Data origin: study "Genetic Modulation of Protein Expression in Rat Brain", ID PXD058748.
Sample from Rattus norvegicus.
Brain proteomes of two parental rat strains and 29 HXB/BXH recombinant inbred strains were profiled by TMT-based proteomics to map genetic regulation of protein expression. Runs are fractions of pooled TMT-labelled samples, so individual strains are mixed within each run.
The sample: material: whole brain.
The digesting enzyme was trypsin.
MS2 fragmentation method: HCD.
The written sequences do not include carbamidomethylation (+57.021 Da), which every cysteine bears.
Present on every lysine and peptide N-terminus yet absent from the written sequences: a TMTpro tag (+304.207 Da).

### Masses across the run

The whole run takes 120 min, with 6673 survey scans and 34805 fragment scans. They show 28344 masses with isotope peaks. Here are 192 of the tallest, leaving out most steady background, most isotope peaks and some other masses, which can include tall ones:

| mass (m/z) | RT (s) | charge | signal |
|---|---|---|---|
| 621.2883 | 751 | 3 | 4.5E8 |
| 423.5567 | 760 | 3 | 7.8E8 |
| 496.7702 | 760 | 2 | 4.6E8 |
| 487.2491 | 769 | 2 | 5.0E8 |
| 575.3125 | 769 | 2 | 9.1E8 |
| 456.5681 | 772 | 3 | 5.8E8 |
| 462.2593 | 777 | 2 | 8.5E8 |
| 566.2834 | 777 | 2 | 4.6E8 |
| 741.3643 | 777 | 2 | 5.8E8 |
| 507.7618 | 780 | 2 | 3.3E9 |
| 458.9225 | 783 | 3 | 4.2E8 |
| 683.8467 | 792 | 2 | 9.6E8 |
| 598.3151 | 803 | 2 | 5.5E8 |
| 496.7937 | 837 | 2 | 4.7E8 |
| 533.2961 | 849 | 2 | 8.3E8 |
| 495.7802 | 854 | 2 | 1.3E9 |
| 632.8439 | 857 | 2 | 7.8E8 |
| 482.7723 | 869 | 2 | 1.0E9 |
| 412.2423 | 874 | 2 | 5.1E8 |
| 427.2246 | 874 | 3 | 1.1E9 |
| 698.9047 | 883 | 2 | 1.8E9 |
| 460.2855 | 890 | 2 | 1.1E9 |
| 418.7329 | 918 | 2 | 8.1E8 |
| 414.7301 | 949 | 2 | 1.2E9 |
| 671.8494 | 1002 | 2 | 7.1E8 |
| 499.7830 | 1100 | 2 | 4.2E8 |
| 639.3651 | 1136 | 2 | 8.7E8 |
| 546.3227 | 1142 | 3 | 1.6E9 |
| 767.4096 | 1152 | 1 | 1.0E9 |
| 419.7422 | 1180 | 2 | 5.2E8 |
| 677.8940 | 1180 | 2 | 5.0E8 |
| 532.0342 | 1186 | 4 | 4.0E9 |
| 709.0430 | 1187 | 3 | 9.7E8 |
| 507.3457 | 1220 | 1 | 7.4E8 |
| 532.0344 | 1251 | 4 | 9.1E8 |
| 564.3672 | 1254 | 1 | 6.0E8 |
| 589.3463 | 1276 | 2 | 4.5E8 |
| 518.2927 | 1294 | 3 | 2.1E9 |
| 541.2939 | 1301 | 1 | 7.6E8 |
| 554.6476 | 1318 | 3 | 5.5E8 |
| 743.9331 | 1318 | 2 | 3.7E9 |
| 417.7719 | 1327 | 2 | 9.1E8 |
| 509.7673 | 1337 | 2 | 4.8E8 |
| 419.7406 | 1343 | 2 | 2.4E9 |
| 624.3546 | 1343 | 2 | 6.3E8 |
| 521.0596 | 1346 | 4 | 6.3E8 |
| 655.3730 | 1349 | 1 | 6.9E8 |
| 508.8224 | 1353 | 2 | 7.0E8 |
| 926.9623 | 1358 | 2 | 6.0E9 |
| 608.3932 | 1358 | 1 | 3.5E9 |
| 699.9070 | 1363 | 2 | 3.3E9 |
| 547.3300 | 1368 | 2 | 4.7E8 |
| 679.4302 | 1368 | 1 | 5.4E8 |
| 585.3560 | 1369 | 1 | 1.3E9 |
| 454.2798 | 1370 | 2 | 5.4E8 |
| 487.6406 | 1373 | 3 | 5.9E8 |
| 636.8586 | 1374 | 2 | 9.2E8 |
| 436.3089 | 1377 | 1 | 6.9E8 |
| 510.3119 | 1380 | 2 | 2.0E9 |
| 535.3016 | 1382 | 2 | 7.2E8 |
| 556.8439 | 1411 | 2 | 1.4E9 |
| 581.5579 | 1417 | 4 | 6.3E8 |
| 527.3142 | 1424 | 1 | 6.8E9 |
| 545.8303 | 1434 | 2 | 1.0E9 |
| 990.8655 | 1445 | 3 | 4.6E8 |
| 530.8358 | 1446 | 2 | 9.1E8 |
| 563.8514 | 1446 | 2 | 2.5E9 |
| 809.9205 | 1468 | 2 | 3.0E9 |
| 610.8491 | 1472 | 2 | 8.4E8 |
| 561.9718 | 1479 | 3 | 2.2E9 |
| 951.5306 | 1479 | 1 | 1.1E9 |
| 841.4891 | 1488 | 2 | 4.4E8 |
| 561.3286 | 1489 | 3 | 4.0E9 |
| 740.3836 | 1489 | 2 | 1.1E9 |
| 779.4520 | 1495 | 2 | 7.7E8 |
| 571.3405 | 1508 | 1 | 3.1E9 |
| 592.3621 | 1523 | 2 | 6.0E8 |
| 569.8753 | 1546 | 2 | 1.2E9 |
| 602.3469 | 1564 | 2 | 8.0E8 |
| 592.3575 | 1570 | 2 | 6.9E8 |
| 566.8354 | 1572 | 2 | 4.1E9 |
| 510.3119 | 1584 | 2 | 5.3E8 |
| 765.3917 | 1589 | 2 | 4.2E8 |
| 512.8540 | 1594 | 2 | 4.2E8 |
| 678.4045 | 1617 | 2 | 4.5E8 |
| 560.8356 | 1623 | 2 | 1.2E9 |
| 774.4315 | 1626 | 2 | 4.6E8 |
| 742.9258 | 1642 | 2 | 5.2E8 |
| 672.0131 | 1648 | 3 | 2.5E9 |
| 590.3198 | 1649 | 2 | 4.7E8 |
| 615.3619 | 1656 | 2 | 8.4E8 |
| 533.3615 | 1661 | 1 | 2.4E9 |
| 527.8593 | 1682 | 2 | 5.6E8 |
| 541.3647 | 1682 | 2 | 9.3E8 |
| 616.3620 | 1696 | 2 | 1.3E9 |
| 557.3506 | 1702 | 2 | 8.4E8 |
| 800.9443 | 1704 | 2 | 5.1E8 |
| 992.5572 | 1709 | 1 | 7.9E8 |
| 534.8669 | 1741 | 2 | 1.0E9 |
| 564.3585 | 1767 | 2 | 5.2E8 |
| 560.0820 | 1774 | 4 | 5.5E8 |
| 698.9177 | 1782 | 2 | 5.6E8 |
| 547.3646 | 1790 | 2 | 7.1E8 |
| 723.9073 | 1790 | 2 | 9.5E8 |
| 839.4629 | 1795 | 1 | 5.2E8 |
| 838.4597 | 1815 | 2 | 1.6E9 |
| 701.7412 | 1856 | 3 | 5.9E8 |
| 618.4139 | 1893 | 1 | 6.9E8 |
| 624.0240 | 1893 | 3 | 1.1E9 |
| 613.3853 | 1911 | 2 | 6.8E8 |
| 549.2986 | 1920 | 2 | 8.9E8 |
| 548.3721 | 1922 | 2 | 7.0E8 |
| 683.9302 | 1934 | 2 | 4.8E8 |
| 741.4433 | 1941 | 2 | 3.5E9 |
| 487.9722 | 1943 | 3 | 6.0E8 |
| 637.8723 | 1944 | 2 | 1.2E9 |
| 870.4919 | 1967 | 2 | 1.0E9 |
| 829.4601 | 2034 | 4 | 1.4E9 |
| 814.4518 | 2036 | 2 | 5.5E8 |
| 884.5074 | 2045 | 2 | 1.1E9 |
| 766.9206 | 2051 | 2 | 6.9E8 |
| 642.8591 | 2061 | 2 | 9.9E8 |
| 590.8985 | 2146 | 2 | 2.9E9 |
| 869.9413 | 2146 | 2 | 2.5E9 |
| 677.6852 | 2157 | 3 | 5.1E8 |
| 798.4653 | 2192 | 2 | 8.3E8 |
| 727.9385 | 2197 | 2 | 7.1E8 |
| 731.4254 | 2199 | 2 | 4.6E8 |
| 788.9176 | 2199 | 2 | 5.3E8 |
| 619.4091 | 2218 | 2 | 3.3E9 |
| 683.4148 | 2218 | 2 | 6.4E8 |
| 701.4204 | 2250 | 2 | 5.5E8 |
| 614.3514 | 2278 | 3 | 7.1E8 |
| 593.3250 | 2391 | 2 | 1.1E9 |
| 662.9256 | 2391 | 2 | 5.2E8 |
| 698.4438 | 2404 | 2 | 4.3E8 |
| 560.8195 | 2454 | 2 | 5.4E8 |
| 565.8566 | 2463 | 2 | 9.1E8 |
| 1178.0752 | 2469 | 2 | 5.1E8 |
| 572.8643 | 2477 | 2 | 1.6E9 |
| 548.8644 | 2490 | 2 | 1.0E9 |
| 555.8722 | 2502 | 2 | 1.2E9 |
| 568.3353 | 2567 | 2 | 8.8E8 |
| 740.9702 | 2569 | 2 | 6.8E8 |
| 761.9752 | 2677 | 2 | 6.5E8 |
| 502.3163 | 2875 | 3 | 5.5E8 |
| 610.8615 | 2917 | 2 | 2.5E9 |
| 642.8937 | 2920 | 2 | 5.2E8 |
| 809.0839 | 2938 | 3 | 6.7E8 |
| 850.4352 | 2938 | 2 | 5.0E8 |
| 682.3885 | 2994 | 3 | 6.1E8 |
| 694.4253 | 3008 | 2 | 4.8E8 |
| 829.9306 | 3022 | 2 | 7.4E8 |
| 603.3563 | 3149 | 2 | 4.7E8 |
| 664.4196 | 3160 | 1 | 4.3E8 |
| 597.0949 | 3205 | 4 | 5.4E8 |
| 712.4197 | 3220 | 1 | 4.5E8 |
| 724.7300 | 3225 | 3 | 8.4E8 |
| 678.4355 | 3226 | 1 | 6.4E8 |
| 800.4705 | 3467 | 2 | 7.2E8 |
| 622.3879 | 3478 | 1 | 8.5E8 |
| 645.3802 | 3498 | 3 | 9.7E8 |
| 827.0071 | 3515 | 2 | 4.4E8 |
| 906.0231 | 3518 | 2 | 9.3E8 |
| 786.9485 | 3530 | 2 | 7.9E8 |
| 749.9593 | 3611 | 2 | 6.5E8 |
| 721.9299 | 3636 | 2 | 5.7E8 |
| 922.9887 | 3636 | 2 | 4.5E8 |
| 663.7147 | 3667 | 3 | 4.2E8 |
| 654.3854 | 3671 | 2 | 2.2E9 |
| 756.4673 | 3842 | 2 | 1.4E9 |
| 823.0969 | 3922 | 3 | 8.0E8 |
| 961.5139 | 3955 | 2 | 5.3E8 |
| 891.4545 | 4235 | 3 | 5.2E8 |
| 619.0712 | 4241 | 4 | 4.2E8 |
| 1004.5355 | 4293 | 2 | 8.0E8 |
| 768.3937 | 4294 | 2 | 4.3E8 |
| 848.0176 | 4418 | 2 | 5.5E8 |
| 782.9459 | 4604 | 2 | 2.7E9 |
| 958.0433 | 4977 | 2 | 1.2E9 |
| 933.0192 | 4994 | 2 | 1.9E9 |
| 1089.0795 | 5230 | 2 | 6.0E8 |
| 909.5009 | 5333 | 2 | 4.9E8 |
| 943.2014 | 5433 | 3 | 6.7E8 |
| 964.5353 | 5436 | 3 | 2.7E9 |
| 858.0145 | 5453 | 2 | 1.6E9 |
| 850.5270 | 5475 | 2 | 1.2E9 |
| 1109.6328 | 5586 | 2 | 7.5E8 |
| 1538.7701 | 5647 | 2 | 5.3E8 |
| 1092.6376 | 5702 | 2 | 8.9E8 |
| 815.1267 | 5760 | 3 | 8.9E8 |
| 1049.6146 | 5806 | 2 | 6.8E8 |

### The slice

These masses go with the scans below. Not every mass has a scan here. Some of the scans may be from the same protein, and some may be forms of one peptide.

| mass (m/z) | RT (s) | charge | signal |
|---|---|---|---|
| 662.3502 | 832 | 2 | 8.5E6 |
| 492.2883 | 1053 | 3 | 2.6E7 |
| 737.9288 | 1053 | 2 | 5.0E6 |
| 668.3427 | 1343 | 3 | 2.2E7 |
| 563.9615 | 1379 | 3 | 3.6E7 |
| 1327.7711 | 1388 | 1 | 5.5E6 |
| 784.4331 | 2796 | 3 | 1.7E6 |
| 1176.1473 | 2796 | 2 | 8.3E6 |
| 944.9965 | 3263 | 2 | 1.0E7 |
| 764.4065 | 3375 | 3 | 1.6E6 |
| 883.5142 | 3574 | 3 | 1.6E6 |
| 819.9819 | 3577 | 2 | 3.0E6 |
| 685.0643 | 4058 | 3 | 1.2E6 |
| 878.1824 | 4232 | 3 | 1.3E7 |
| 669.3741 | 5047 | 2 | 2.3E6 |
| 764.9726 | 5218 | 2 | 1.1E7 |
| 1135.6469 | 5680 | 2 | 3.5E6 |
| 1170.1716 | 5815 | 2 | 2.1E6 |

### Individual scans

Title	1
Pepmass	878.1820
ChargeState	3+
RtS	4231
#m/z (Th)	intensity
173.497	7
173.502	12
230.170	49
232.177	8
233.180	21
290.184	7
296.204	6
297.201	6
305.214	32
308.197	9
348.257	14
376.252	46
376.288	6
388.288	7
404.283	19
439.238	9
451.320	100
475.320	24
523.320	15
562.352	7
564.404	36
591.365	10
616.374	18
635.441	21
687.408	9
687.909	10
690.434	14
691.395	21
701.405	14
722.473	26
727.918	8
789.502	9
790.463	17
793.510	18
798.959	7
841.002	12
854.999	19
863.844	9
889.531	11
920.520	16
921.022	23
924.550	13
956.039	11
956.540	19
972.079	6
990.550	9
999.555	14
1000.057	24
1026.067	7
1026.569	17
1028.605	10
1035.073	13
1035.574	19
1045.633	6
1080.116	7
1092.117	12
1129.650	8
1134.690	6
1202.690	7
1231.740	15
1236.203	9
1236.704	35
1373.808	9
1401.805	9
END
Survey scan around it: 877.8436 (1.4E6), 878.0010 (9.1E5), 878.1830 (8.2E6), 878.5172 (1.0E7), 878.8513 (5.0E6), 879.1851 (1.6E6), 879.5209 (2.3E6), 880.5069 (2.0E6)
Matched peaks:
- 451.320: y1 +K
- 564.404: y2 +I
- 635.441: y3 +A
- 722.473: y4 +S
- 793.510: y5 +A
- 924.550: y6 +M
- 1134.690: y8 +PI
- 1231.740: y9 +P
- 616.374: y9++
- 376.252: b1 +A
- 475.320: b2 +V
- 562.352: b3 +S
- 691.395: b4 +E
- 790.463: b5 +V
- 889.531: b6 +V
- 1045.633: b7 +R
- 523.320: b7++
- 1401.805: b11
- 701.405: b11++
- 854.999: b14++ +PPI
- 920.520: b15++ +M
- 956.039: b16++ +A
- 999.555: b17++ +S
- 1035.073: b18++ +A
- 1028.605: b7-NH3
- 990.550: b17-H2O++
- 1026.067: b18-H2O++
- 1026.569: b18-NH3++
- 348.257: a1
- 1373.808: a11
- 308.197: int(PPI)
- 439.238: int(PPIM)
- 305.214: cleaved tag
- 921.022: b15++ 13C
- 956.540: b16++ 13C
- 1000.057: b17++ 13C
- 1035.574: b18++ 13C
Peptide: AVSEVVRPASTPPIMASAIK
Assignment confidence: 0.99
From: SRC kinase signaling inhibitor 1 (Srcin1, Q9QXY2)

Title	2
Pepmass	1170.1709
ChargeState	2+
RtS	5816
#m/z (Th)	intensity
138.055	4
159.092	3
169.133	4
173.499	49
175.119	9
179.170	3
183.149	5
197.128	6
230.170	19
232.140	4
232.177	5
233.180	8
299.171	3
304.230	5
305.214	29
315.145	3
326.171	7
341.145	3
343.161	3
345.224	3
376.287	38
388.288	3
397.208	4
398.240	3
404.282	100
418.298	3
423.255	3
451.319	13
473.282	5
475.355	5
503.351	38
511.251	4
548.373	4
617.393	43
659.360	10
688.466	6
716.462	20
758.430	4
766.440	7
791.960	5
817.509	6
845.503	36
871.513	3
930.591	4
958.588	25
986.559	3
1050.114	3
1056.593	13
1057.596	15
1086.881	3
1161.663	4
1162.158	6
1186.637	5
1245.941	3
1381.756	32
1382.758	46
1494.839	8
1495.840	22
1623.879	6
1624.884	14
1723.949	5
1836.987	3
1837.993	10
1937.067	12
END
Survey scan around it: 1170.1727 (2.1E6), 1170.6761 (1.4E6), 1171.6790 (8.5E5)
Matched peaks:
- 175.119: y1 +R
- 232.140: y2 +G
- 345.224: y3 +L
- 473.282: y4 +Q
- 659.360: y5 +W
- 758.430: y6 +V
- 871.513: y7 +L
- 1056.593: y9 +AN
- 1381.756: y12 +PVE
- 1494.839: y13 +L
- 1623.879: y14 +E
- 1836.987: y16 +NV
- 404.282: b1 +V
- 503.351: b2 +V
- 617.393: b3 +N
- 716.462: b4 +V
- 845.503: b5 +E
- 958.588: b6 +L
- 376.287: a1
- 475.355: a2
- 688.466: a4
- 817.509: a5
- 930.591: a6
- 1161.663: parent-NH3++
- 169.133: int(PV-CO)
- 197.128: int(PV)
- 299.171: int(ANL)
- 315.145: int(WQ)
- 326.171: int(PVE)
- 343.161: int(NVE)
- 397.208: int(PVEA)
- 398.240: int(ANLV)
- 511.251: int(PVEAN)
- 159.092: imm W
- 305.214: cleaved tag
- 1057.596: y9 13C
- 1162.158: parent-NH3++ 13C
- 1382.758: y12 13C
Peptide: VVNVELPVEANLVWQLGR
Assignment confidence: 0.99
From: Heat shock protein 105 kDa (Hsph1, Q66HA8)

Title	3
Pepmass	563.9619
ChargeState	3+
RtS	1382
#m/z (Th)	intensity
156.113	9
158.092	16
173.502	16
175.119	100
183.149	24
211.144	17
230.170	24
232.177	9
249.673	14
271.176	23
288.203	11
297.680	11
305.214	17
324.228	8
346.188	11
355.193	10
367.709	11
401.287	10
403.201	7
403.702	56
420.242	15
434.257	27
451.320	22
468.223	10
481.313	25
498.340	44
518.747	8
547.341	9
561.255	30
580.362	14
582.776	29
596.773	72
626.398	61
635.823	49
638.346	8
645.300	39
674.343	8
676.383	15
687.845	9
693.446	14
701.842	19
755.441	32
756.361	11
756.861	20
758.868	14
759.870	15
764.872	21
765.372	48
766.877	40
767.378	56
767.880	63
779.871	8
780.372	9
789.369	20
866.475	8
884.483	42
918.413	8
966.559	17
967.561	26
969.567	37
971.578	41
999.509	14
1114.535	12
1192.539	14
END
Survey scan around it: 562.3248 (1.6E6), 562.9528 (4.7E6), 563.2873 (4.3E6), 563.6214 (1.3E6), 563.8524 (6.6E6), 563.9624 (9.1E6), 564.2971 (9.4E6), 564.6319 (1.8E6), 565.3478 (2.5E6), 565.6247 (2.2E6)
Matched peaks:
- 175.119: y1 +R
- 288.203: y2 +L
- 401.287: y3 +L
- 498.340: y4 +P
- 249.673: y4++
- 626.398: y6 +GA
- 755.441: y7 +E
- 884.483: y8 +E
- 999.509: y9 +D
- 1114.535: y10 +D
- 635.823: y11++ +R
- 420.242: b1 +D
- 346.188: b3++ +RD
- 403.702: b4++ +D
- 468.223: b5++ +E
- 561.255: b7++ +EG
- 1192.539: b8 +A
- 596.773: b8++
- 645.300: b9++ +P
- 701.842: b10++ +L
- 158.092: y1-NH3
- 271.176: y2-NH3
- 481.313: y4-NH3
- 866.475: y8-H2O
- 674.343: b3-NH3
- 789.369: b4-NH3
- 918.413: b5-NH3
- 183.149: int(PL-CO)
- 211.144: int(PL)
- 324.228: int(PLL)
- 305.214: cleaved tag
Peptide: DRDDEEGAPLLR
Assignment confidence: 0.99
From: H(+)/Cl(-) exchange transporter 7 (Clcn7, P51799)

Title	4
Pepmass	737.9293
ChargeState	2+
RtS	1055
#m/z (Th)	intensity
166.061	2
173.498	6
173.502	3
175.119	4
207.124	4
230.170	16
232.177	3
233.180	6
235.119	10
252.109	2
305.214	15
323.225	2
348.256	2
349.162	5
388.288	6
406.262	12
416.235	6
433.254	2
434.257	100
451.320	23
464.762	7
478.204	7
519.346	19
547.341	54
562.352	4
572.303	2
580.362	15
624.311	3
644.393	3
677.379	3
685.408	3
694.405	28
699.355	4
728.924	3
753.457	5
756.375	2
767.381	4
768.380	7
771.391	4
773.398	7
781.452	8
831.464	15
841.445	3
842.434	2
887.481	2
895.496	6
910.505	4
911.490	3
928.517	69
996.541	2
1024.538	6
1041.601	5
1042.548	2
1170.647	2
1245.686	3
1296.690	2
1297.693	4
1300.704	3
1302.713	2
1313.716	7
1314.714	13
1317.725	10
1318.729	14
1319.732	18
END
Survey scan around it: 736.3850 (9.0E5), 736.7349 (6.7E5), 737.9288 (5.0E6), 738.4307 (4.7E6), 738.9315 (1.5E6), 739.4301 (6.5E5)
Matched peaks:
- 451.320: y1 +K
- 580.362: y2 +E
- 694.405: y3 +N
- 831.464: y4 +H
- 416.235: y4++
- 928.517: y5 +P
- 464.762: y5++
- 1041.601: y6 +I
- 434.257: b1 +E
- 547.341: b2 +I
- 644.393: b3 +P
- 781.452: b4 +H
- 895.496: b5 +N
- 1024.538: b6 +E
- 562.352: y2-H2O
- 677.379: y3-NH3
- 910.505: y5-H2O
- 911.490: y5-NH3
- 406.262: a1
- 519.346: a2
- 753.457: a4
- 996.541: a6
- 728.924: parent-H2O++
- 207.124: int(PH-CO)
- 235.119: int(PH)
- 252.109: int(HN)
- 349.162: int(PHN)
- 478.204: int(PHNE)
- 305.214: cleaved tag
Peptide: EIPHNEK
Assignment confidence: 0.80
Next best: ELPHNEK [0.20]
The I/L forms fit the peaks equally well.
From: H(+)/Cl(-) exchange transporter 7 (Clcn7, P51799)

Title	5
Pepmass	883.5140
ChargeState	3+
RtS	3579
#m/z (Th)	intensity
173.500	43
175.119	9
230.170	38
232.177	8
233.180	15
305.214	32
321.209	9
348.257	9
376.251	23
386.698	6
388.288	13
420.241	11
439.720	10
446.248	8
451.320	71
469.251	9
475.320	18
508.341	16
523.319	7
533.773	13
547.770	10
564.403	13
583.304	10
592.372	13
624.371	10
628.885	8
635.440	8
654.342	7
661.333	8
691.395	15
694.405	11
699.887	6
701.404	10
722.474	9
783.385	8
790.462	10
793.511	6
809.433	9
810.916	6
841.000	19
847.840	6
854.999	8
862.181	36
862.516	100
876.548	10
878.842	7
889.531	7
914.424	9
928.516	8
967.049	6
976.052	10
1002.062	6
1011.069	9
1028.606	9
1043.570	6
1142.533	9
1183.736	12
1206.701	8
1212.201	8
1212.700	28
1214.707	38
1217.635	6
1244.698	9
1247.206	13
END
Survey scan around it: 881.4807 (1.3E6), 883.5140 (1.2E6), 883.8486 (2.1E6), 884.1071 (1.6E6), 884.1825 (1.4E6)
Against scan 1, the neutral mass is about 16.00 Da heavier. The peaks in common include that scan's b7++, b11++, b14++, y1, y2, y3, y4 and y5. Moved by the same mass, divided by the ion's charge: scan 1's b15++ to 928.516, y9++ to 624.371.
Matched peaks:
- 451.320: y1 +K
- 564.403: y2 +I
- 635.440: y3 +A
- 722.474: y4 +S
- 793.511: y5 +A
- 624.371: y9++
- 376.251: b1 +A
- 475.320: b2 +V
- 691.395: b4 +SE
- 790.462: b5 +V
- 889.531: b6 +V
- 523.319: b7++ +R
- 701.404: b11++
- 854.999: b14++ +PPI
- 928.516: b15++ +M[Oxidation]
- 876.548: y6-CH4SO
- 1183.736: y9-CH4SO
- 592.372: y9-CH4SO++
- 1028.606: b7-NH3
- 348.257: a1
- 862.181: parent-CH4SO+++
- 305.214: cleaved tag
- 862.516: parent-CH4SO+++ 13C
Peptide: AVSEVVRPASTPPIM[Oxidation]ASAIK
Assignment confidence: 0.99
From: SRC kinase signaling inhibitor 1 (Srcin1, Q9QXY2)

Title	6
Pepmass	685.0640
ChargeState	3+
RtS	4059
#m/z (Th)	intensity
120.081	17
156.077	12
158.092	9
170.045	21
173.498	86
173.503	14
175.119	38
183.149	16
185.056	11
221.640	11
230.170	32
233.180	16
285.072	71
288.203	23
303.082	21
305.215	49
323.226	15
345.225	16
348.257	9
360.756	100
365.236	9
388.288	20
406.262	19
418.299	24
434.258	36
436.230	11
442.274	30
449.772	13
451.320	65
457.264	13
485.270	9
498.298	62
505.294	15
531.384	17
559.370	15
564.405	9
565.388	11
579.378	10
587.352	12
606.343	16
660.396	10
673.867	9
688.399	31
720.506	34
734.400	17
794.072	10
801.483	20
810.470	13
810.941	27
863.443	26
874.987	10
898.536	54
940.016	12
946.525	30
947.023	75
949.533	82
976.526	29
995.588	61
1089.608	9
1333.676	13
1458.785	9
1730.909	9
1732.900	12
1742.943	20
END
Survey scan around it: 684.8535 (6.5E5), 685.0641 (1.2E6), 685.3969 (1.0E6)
Matched peaks:
- 451.320: y1 +K
- 720.506: y3 +LR
- 360.756: y3++
- 660.396: y8++
- 810.470: y11++ +ATQ
- 434.258: b1 +E
- 505.294: b2 +A
- 606.343: b3 +T
- 734.400: b4 +Q
- 863.443: b5 +E
- 976.526: b6 +L
- 1089.608: b7 +I
- 1333.676: b9 +ED
- 406.262: a1
- 305.215: cleaved tag
Peptide: EATQELIEDLRK
Assignment confidence: 0.99
From: Rab11 family-interacting protein 3 (Rab11fip3, A0A8I6GLH8)

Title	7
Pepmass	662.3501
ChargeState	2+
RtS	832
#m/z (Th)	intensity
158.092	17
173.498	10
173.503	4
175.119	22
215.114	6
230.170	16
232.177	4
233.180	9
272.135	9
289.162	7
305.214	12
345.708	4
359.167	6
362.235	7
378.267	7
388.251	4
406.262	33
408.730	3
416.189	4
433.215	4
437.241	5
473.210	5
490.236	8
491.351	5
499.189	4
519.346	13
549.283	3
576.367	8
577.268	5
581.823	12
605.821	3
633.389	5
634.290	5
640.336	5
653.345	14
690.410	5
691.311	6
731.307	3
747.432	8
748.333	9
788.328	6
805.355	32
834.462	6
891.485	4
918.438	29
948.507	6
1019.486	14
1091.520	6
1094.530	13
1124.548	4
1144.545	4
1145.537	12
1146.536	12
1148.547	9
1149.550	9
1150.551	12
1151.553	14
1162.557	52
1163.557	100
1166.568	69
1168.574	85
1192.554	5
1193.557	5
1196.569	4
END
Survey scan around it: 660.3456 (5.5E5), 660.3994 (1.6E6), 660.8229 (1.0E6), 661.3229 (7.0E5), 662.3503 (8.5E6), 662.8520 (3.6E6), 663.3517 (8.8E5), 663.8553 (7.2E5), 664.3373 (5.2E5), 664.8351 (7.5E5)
Matched peaks:
- 175.119: y1 +R
- 289.162: y3 +GG
- 433.215: y5 +GS
- 490.236: y6 +G
- 577.268: y7 +S
- 634.290: y8 +G
- 691.311: y9 +G
- 748.333: y10 +G
- 805.355: y11 +G
- 918.438: y12 +L
- 406.262: b1 +T
- 519.346: b2 +L
- 576.367: b3 +G
- 633.389: b4 +G
- 690.410: b5 +G
- 747.432: b6 +G
- 834.462: b7 +S
- 891.485: b8 +G
- 948.507: b9 +G
- 158.092: y1-NH3
- 215.114: y2-NH3
- 272.135: y3-NH3
- 359.167: y4-NH3
- 416.189: y5-NH3
- 473.210: y6-NH3
- 731.307: y10-NH3
- 788.328: y11-NH3
- 378.267: a1
- 491.351: a2
- 653.345: parent-H2O++
- 305.214: cleaved tag
Peptide: TLGGGGSGGSGGR
Assignment confidence: 0.99
From: SRC kinase signaling inhibitor 1 (Srcin1, Q9QXY2)

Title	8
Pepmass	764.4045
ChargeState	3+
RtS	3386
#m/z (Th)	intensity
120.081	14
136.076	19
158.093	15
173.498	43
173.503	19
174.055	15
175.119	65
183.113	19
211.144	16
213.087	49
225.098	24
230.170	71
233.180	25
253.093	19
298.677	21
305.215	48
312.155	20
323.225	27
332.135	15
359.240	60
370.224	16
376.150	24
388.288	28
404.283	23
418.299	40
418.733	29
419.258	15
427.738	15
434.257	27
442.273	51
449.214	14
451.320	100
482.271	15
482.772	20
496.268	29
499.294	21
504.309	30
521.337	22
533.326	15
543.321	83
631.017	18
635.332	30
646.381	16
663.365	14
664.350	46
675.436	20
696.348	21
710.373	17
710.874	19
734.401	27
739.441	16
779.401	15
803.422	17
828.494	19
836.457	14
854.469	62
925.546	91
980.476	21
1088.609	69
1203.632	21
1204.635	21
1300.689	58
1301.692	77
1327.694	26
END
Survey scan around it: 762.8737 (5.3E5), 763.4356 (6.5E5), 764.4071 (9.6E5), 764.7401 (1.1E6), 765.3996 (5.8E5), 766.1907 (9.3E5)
Matched peaks:
- 175.119: y1 +R
- 359.240: y3 +AL
- 828.494: y7
- 925.546: y8 +P
- 1088.609: y9 +Y
- 1203.632: y10 +D
- 1300.689: y11 +P
- 442.273: b1 +H
- 543.321: b2 +T
- 739.441: b4 +PV
- 370.224: b4++
- 854.469: b5 +D
- 427.738: b5++
- 496.268: b6++ +H
- 158.093: y1-NH3
- 710.373: y12-H2O++
- 836.457: b5-H2O
- 418.733: b5-H2O++
- 312.155: int(PVD)
- 376.150: int(PDY)
- 449.214: int(PVDH)
- 136.076: imm Y
- 305.215: cleaved tag
- 710.874: y12-H2O++ 13C
- 1204.635: y10 13C
- 1301.692: y11 13C
Peptide: HTPVDHPDYPLLQDALR
Assignment confidence: 0.99
From: Active breakpoint cluster region-related protein (Abr, A0A0G2JTR4)

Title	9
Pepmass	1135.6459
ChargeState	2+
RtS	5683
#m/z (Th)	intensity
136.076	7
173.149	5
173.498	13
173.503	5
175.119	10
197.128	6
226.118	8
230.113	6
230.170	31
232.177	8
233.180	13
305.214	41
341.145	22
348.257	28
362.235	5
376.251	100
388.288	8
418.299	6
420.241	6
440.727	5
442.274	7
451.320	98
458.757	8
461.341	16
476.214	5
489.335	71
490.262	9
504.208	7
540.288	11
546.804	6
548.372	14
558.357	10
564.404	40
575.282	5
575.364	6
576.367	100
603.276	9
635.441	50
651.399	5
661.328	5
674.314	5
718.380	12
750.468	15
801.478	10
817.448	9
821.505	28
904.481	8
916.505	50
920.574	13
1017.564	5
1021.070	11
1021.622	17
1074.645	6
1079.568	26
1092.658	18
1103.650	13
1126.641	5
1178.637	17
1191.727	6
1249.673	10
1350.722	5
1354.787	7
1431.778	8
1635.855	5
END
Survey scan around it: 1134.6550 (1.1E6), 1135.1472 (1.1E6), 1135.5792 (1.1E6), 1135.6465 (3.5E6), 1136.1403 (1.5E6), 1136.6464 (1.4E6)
Matched peaks:
- 451.320: y1 +K
- 564.404: y2 +L
- 635.441: y3 +A
- 750.468: y4 +D
- 821.505: y5 +A
- 920.574: y6 +V
- 1021.622: y7 +T
- 1092.658: y8 +A
- 1191.727: y9 +V
- 1354.787: y10 +Y
- 376.251: b1 +A
- 489.335: b2 +L
- 576.367: b3 +S
- 801.478: b5 +PQ
- 916.505: b6 +D
- 1079.568: b7 +Y
- 1178.637: b8 +V
- 1249.673: b9 +A
- 1350.722: b10 +T
- 1635.855: b13 +VAD
- 1074.645: y8-H2O
- 558.357: b3-H2O
- 1431.778: b11-H2O
- 348.257: a1
- 461.341: a2
- 548.372: a3
- 1126.641: parent-H2O++
- 226.118: int(PQ)
- 341.145: int(PQD)
- 504.208: int(PQDY)
- 603.276: int(PQDYV)
- 674.314: int(PQDYVA)
- 136.076: imm Y
- 305.214: cleaved tag
Peptide: ALSPQDYVATVADALK
Assignment confidence: 0.99
From: Solute carrier family 12 member 9 (Slc12a9, Q66HR0)

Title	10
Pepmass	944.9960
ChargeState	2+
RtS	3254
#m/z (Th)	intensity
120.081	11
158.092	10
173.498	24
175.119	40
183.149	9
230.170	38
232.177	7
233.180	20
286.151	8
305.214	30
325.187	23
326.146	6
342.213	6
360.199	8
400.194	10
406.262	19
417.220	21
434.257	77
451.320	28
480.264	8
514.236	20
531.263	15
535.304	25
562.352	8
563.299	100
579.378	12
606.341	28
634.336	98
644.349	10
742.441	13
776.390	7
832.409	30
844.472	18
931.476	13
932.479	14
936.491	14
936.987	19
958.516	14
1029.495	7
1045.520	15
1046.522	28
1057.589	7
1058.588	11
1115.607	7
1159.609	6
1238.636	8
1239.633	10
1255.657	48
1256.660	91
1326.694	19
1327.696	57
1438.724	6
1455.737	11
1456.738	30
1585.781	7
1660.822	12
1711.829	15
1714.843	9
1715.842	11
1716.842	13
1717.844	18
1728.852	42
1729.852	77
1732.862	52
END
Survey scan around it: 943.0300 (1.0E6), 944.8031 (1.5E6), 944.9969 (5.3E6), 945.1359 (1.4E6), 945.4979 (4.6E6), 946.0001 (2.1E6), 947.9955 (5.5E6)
Matched peaks:
- 175.119: y1 +R
- 360.199: y3 +GQ
- 417.220: y4 +G
- 531.263: y5 +N
- 644.349: y6 +L
- 832.409: y8 +GM
- 931.476: y9 +V
- 1045.520: y10 +N
- 1255.657: y12 +PI
- 1326.694: y13 +A
- 1455.737: y14 +E
- 434.257: b1 +E
- 563.299: b2 +E
- 634.336: b3 +A
- 844.472: b5 +PI
- 958.516: b6 +N
- 1057.589: b7 +V
- 158.092: y1-NH3
- 286.151: y2-NH3
- 400.194: y4-NH3
- 514.236: y5-NH3
- 1238.636: y12-NH3
- 406.262: a1
- 535.304: a2
- 606.341: a3
- 936.491: parent-NH3++
- 325.187: int(PIN)
- 305.214: cleaved tag
- 932.479: y9 13C
- 936.987: parent-NH3++ 13C
- 1239.633: y12-NH3 13C
Peptide: EEAPINVGMLNGGQR
Assignment confidence: 0.99
From: DDHD domain containing 2 (Ddhd2, D3ZJ91)

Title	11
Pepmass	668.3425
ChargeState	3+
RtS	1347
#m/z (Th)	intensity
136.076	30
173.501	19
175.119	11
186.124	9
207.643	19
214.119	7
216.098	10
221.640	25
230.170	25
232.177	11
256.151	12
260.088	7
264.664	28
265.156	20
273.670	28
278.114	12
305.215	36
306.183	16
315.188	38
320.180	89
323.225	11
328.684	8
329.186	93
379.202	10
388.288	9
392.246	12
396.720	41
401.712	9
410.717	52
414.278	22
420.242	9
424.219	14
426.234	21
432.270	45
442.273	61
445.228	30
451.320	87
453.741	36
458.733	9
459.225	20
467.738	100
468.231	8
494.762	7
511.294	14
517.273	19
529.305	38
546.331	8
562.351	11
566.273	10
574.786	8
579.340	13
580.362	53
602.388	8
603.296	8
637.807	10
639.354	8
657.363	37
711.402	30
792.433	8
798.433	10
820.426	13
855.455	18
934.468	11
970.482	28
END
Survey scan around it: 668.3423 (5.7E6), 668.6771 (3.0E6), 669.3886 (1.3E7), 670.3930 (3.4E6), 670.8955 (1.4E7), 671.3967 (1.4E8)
Matched peaks:
- 451.320: y1 +K
- 580.362: y2 +E
- 711.402: y3 +M
- 798.433: y4 +S
- 855.455: y5 +G
- 970.482: y6 +D
- 442.273: b1 +H
- 221.640: b1++
- 529.305: b2 +S
- 265.156: b2++
- 657.363: b3 +Q
- 329.186: b3++
- 820.426: b4 +Y
- 410.717: b4++
- 934.468: b5 +N
- 467.738: b5++
- 517.273: b6++ +V
- 574.786: b7++ +D
- 603.296: b8++ +G
- 562.351: y2-H2O
- 511.294: b2-H2O
- 256.151: b2-H2O++
- 639.354: b3-H2O
- 320.180: b3-H2O++
- 401.712: b4-H2O++
- 458.733: b5-H2O++
- 459.225: b5-NH3++
- 566.273: b7-NH3++
- 637.807: b9-H2O++
- 414.278: a1
- 792.433: a4
- 186.124: int(NV-CO)
- 214.119: int(NV)
- 216.098: int(SQ)
- 260.088: int(DGS)
- 278.114: int(YN)
- 136.076: imm Y
- 305.215: cleaved tag
Peptide: HSQYNVDGSMEK
Assignment confidence: 0.99
From: Serine/threonine-protein phosphatase PGAM5, mitochondrial (Pgam5, Q562B5)

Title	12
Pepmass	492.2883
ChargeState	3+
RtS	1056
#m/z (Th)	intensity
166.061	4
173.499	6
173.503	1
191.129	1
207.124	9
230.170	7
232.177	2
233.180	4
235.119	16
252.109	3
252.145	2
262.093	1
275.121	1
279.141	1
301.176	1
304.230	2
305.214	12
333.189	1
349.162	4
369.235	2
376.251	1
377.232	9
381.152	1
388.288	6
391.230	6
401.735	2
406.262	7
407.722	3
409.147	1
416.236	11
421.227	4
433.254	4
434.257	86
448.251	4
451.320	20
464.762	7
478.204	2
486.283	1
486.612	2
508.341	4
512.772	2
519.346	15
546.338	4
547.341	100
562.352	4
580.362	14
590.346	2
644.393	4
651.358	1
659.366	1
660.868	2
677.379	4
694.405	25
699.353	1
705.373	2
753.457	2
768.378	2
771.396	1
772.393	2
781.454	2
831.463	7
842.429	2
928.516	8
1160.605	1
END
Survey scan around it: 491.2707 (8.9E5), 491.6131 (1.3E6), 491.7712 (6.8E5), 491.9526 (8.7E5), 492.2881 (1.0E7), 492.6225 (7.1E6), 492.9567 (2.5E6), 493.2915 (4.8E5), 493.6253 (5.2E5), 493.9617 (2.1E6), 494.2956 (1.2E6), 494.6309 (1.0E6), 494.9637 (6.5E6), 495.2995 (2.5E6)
Matched peaks:
- 451.320: y1 +K
- 580.362: y2 +E
- 694.405: y3 +N
- 831.463: y4 +H
- 416.236: y4++
- 928.516: y5 +P
- 464.762: y5++
- 434.257: b1 +E
- 547.341: b2 +I
- 644.393: b3 +P
- 781.454: b4 +H
- 391.230: b4++
- 448.251: b5++ +N
- 512.772: b6++ +E
- 562.352: y2-H2O
- 677.379: y3-NH3
- 407.722: y4-NH3++
- 406.262: a1
- 519.346: a2
- 753.457: a4
- 486.283: parent-H2O+++
- 486.612: parent-NH3+++
- 207.124: int(PH-CO)
- 235.119: int(PH)
- 252.109: int(HN)
- 349.162: int(PHN)
- 381.152: int(HNE)
- 478.204: int(PHNE)
- 305.214: cleaved tag
Peptide: EIPHNEK
Assignment confidence: 0.80
Next best: ELPHNEK [0.20]
The I/L forms fit the peaks equally well.
From: H(+)/Cl(-) exchange transporter 7 (Clcn7, P51799)

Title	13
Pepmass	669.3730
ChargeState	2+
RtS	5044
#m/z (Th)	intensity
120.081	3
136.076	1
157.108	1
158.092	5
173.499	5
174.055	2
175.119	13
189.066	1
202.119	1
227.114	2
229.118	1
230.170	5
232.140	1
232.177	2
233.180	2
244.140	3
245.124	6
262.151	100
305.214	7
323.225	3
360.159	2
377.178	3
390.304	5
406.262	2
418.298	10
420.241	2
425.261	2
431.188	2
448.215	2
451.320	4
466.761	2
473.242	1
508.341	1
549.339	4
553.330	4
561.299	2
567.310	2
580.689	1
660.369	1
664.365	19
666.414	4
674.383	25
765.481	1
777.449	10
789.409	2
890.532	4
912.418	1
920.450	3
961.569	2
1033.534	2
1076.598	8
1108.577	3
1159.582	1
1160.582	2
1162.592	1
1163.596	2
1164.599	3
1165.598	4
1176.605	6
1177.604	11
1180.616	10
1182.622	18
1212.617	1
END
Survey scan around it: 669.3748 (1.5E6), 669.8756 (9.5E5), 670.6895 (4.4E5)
Matched peaks:
- 175.119: y1 +R
- 262.151: y2 +S
- 377.178: y3 +D
- 448.215: y4 +A
- 561.299: y5 +L
- 674.383: y6 +L
- 789.409: y7 +D
- 920.450: y8 +M
- 418.298: b1 +L
- 549.339: b2 +M
- 664.365: b3 +D
- 777.449: b4 +L
- 890.532: b5 +L
- 961.569: b6 +A
- 1076.598: b7 +D
- 157.108: y1-H2O
- 158.092: y1-NH3
- 244.140: y2-H2O
- 245.124: y2-NH3
- 431.188: y4-NH3
- 390.304: a1
- 660.369: parent-H2O++
- 229.118: int(DL)
- 360.159: int(MDL)
- 473.242: int(MDLL)
- 305.214: cleaved tag
Peptide: LMDLLADSR
Assignment confidence: 0.99
From: General vesicular transport factor p115 (Uso1, P41542)

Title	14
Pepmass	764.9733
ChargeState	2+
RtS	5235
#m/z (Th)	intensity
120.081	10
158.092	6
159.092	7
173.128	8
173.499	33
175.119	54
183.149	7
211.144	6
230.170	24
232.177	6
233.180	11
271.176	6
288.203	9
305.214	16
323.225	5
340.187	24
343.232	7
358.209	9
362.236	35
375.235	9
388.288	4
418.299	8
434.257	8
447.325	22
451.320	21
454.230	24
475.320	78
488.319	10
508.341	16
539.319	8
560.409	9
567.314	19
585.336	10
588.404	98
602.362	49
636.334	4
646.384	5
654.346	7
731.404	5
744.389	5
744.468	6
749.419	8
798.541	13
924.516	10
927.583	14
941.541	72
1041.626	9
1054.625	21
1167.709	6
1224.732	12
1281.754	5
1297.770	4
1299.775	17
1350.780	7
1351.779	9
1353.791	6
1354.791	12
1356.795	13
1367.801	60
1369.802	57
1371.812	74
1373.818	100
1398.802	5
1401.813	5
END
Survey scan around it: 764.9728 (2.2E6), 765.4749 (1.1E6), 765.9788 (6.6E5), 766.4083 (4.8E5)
Matched peaks:
- 175.119: y1 +R
- 288.203: y2 +I
- 375.235: y3 +S
- 488.319: y4 +L
- 602.362: y5 +N
- 731.404: y6 +E
- 941.541: y8 +PL
- 1054.625: y9 +I
- 1167.709: y10 +I
- 362.236: b1 +G
- 475.320: b2 +I
- 588.404: b3 +I
- 798.541: b5 +PL
- 927.583: b6 +E
- 1041.626: b7 +N
- 158.092: y1-NH3
- 271.176: y2-NH3
- 358.209: y3-NH3
- 585.336: y5-NH3
- 924.516: y8-NH3
- 447.325: a2
- 560.409: a3
- 183.149: int(IP-CO)
- 211.144: int(IP)
- 340.187: int(PLE)
- 454.230: int(PLEN)
- 567.314: int(PLENL)
- 654.346: int(PLENLS)
- 305.214: cleaved tag
Peptide: GIIPLENLSIR
Assignment confidence: 0.99
From: Cytohesin-3 (Cyth3, P97696) (or a close relative)

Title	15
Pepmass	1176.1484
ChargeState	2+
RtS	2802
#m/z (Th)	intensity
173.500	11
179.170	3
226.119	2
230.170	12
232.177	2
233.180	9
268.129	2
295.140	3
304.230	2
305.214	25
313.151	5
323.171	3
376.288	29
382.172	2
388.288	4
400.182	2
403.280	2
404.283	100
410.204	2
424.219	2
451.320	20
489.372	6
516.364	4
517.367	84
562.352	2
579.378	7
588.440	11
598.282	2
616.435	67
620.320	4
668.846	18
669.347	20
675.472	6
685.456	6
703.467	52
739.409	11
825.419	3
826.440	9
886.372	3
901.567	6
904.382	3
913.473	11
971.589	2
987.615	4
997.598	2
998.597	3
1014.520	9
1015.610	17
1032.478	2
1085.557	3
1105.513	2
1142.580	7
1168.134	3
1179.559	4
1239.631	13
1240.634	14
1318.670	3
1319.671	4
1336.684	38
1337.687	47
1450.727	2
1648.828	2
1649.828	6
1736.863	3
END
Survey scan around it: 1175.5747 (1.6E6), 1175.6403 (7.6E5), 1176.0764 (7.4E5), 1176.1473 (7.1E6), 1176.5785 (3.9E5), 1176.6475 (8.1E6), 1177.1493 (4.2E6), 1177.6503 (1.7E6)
Matched peaks:
- 451.320: y1 +K
- 579.378: y2 +Q
- 739.409: y3 +C
- 826.440: y4 +S
- 913.473: y5 +S
- 1014.520: y6 +T
- 1085.557: y7 +A
- 1142.580: y8 +G
- 1239.631: y9 +P
- 620.320: y9++
- 1336.684: y10 +P
- 668.846: y10++
- 1450.727: y11 +N
- 1648.828: y13 +PT
- 404.283: b1 +V
- 517.367: b2 +L
- 616.435: b3 +V
- 703.467: b4 +S
- 901.567: b6 +PT
- 1015.610: b7 +N
- 562.352: y2-NH3
- 1318.670: y10-H2O
- 685.456: b4-H2O
- 997.598: b7-H2O
- 376.288: a1
- 489.372: a2
- 588.440: a3
- 675.472: a4
- 987.615: a7
- 226.119: int(PGA)
- 295.140: int(PTN-H2O)
- 313.151: int(PTN)
- 323.171: int(PPGA)
- 400.182: int(SPTN)
- 410.204: int(PTNP)
- 424.219: int(PPGAT)
- 305.214: cleaved tag
- 669.347: y10++ 13C
- 1240.634: y9 13C
- 1319.671: y10-H2O 13C
- 1337.687: y10 13C
Peptide: VLVSPTNPPGATSSCQK
Assignment confidence: 0.99
From: General vesicular transport factor p115 (Uso1, P41542)

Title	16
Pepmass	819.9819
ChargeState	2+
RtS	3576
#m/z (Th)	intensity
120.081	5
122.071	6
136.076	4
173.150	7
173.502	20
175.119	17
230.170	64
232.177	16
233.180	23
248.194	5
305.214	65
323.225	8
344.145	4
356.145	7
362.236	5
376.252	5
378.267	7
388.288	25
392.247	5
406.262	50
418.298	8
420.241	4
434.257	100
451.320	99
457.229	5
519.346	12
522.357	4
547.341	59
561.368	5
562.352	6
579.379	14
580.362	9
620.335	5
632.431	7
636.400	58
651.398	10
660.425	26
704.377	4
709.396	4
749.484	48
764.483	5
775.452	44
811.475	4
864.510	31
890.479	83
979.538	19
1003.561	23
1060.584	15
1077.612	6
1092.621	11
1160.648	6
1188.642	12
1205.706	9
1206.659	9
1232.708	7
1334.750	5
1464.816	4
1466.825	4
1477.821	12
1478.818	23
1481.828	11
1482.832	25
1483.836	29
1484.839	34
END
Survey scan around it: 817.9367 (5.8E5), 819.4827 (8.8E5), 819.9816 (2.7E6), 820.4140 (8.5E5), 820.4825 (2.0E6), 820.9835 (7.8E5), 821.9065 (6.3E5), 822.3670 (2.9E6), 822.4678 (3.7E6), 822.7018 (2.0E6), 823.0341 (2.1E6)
Matched peaks:
- 451.320: y1 +K
- 579.379: y2 +Q
- 636.400: y3 +G
- 749.484: y4 +L
- 864.510: y5 +D
- 979.538: y6 +D
- 1092.621: y7 +I
- 1205.706: y8 +I
- 434.257: b1 +E
- 547.341: b2 +I
- 660.425: b3 +I
- 775.452: b4 +D
- 890.479: b5 +D
- 1003.561: b6 +L
- 1060.584: b7 +G
- 1188.642: b8 +Q
- 561.368: y2-H2O
- 562.352: y2-NH3
- 406.262: a1
- 519.346: a2
- 632.431: a3
- 1160.648: a8
- 811.475: parent-NH3++
- 344.145: int(IDD)
- 457.229: int(IIDD)
- 305.214: cleaved tag
Peptide: EIIDDLGQK
Assignment confidence: 0.99
From: tRNA (carboxymethyluridine(34)-5-O)-methyltransferase (Alkbh8, A0ABK0LFY7)

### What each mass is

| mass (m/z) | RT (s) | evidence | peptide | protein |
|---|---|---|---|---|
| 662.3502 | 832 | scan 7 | TLGGGGSGGSGGR | Srcin1 |
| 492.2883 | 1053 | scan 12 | EIPHNEK (I or L uncertain) | Clcn7 |
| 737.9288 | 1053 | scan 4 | EIPHNEK (I or L uncertain) | Clcn7 |
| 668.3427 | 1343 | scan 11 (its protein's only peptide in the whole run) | HSQYNVDGSMEK | Pgam5 (rests on one peptide) |
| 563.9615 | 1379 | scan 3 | DRDDEEGAPLLR | Clcn7 |
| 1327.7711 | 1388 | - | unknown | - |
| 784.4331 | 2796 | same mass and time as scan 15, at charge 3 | VLVSPTNPPGATSSCQK | Uso1 |
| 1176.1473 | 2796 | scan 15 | VLVSPTNPPGATSSCQK | Uso1 |
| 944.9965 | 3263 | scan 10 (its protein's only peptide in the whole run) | EEAPINVGMLNGGQR | Ddhd2 (rests on one peptide) |
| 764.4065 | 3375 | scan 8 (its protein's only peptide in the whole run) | HTPVDHPDYPLLQDALR | Abr (rests on one peptide) |
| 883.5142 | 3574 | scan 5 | AVSEVVRPASTPPIM[Oxidation]ASAIK | Srcin1 |
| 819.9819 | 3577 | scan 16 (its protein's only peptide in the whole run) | EIIDDLGQK | Alkbh8 (rests on one peptide) |
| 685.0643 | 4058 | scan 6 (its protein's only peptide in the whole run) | EATQELIEDLRK | Rab11fip3 (rests on one peptide) |
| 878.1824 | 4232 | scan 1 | AVSEVVRPASTPPIMASAIK | Srcin1 |
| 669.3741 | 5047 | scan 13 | LMDLLADSR | Uso1 |
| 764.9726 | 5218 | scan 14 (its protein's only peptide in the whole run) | GIIPLENLSIR | Cyth3 (or a close relative) (rests on one peptide) |
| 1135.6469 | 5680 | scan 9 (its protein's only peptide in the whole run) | ALSPQDYVATVADALK | Slc12a9 (rests on one peptide) |
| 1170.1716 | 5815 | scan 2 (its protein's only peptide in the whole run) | VVNVELPVEANLVWQLGR | Hsph1 (rests on one peptide) |

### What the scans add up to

- Scans 1, 5 and 7: 2 peptides of SRC kinase signaling inhibitor 1 (Srcin1, Q9QXY2). These scans cover residues 64-76 and 1092-1111 of its 1197 residues.
- Scans 3, 4 and 12: 2 peptides of H(+)/Cl(-) exchange transporter 7 (Clcn7, P51799). These scans cover residues 14-25 and 80-86 of its 803 residues.
- Scans 13 and 15: 2 peptides of General vesicular transport factor p115 (Uso1, P41542). These scans cover residues 171-179 and 289-305 of its 959 residues.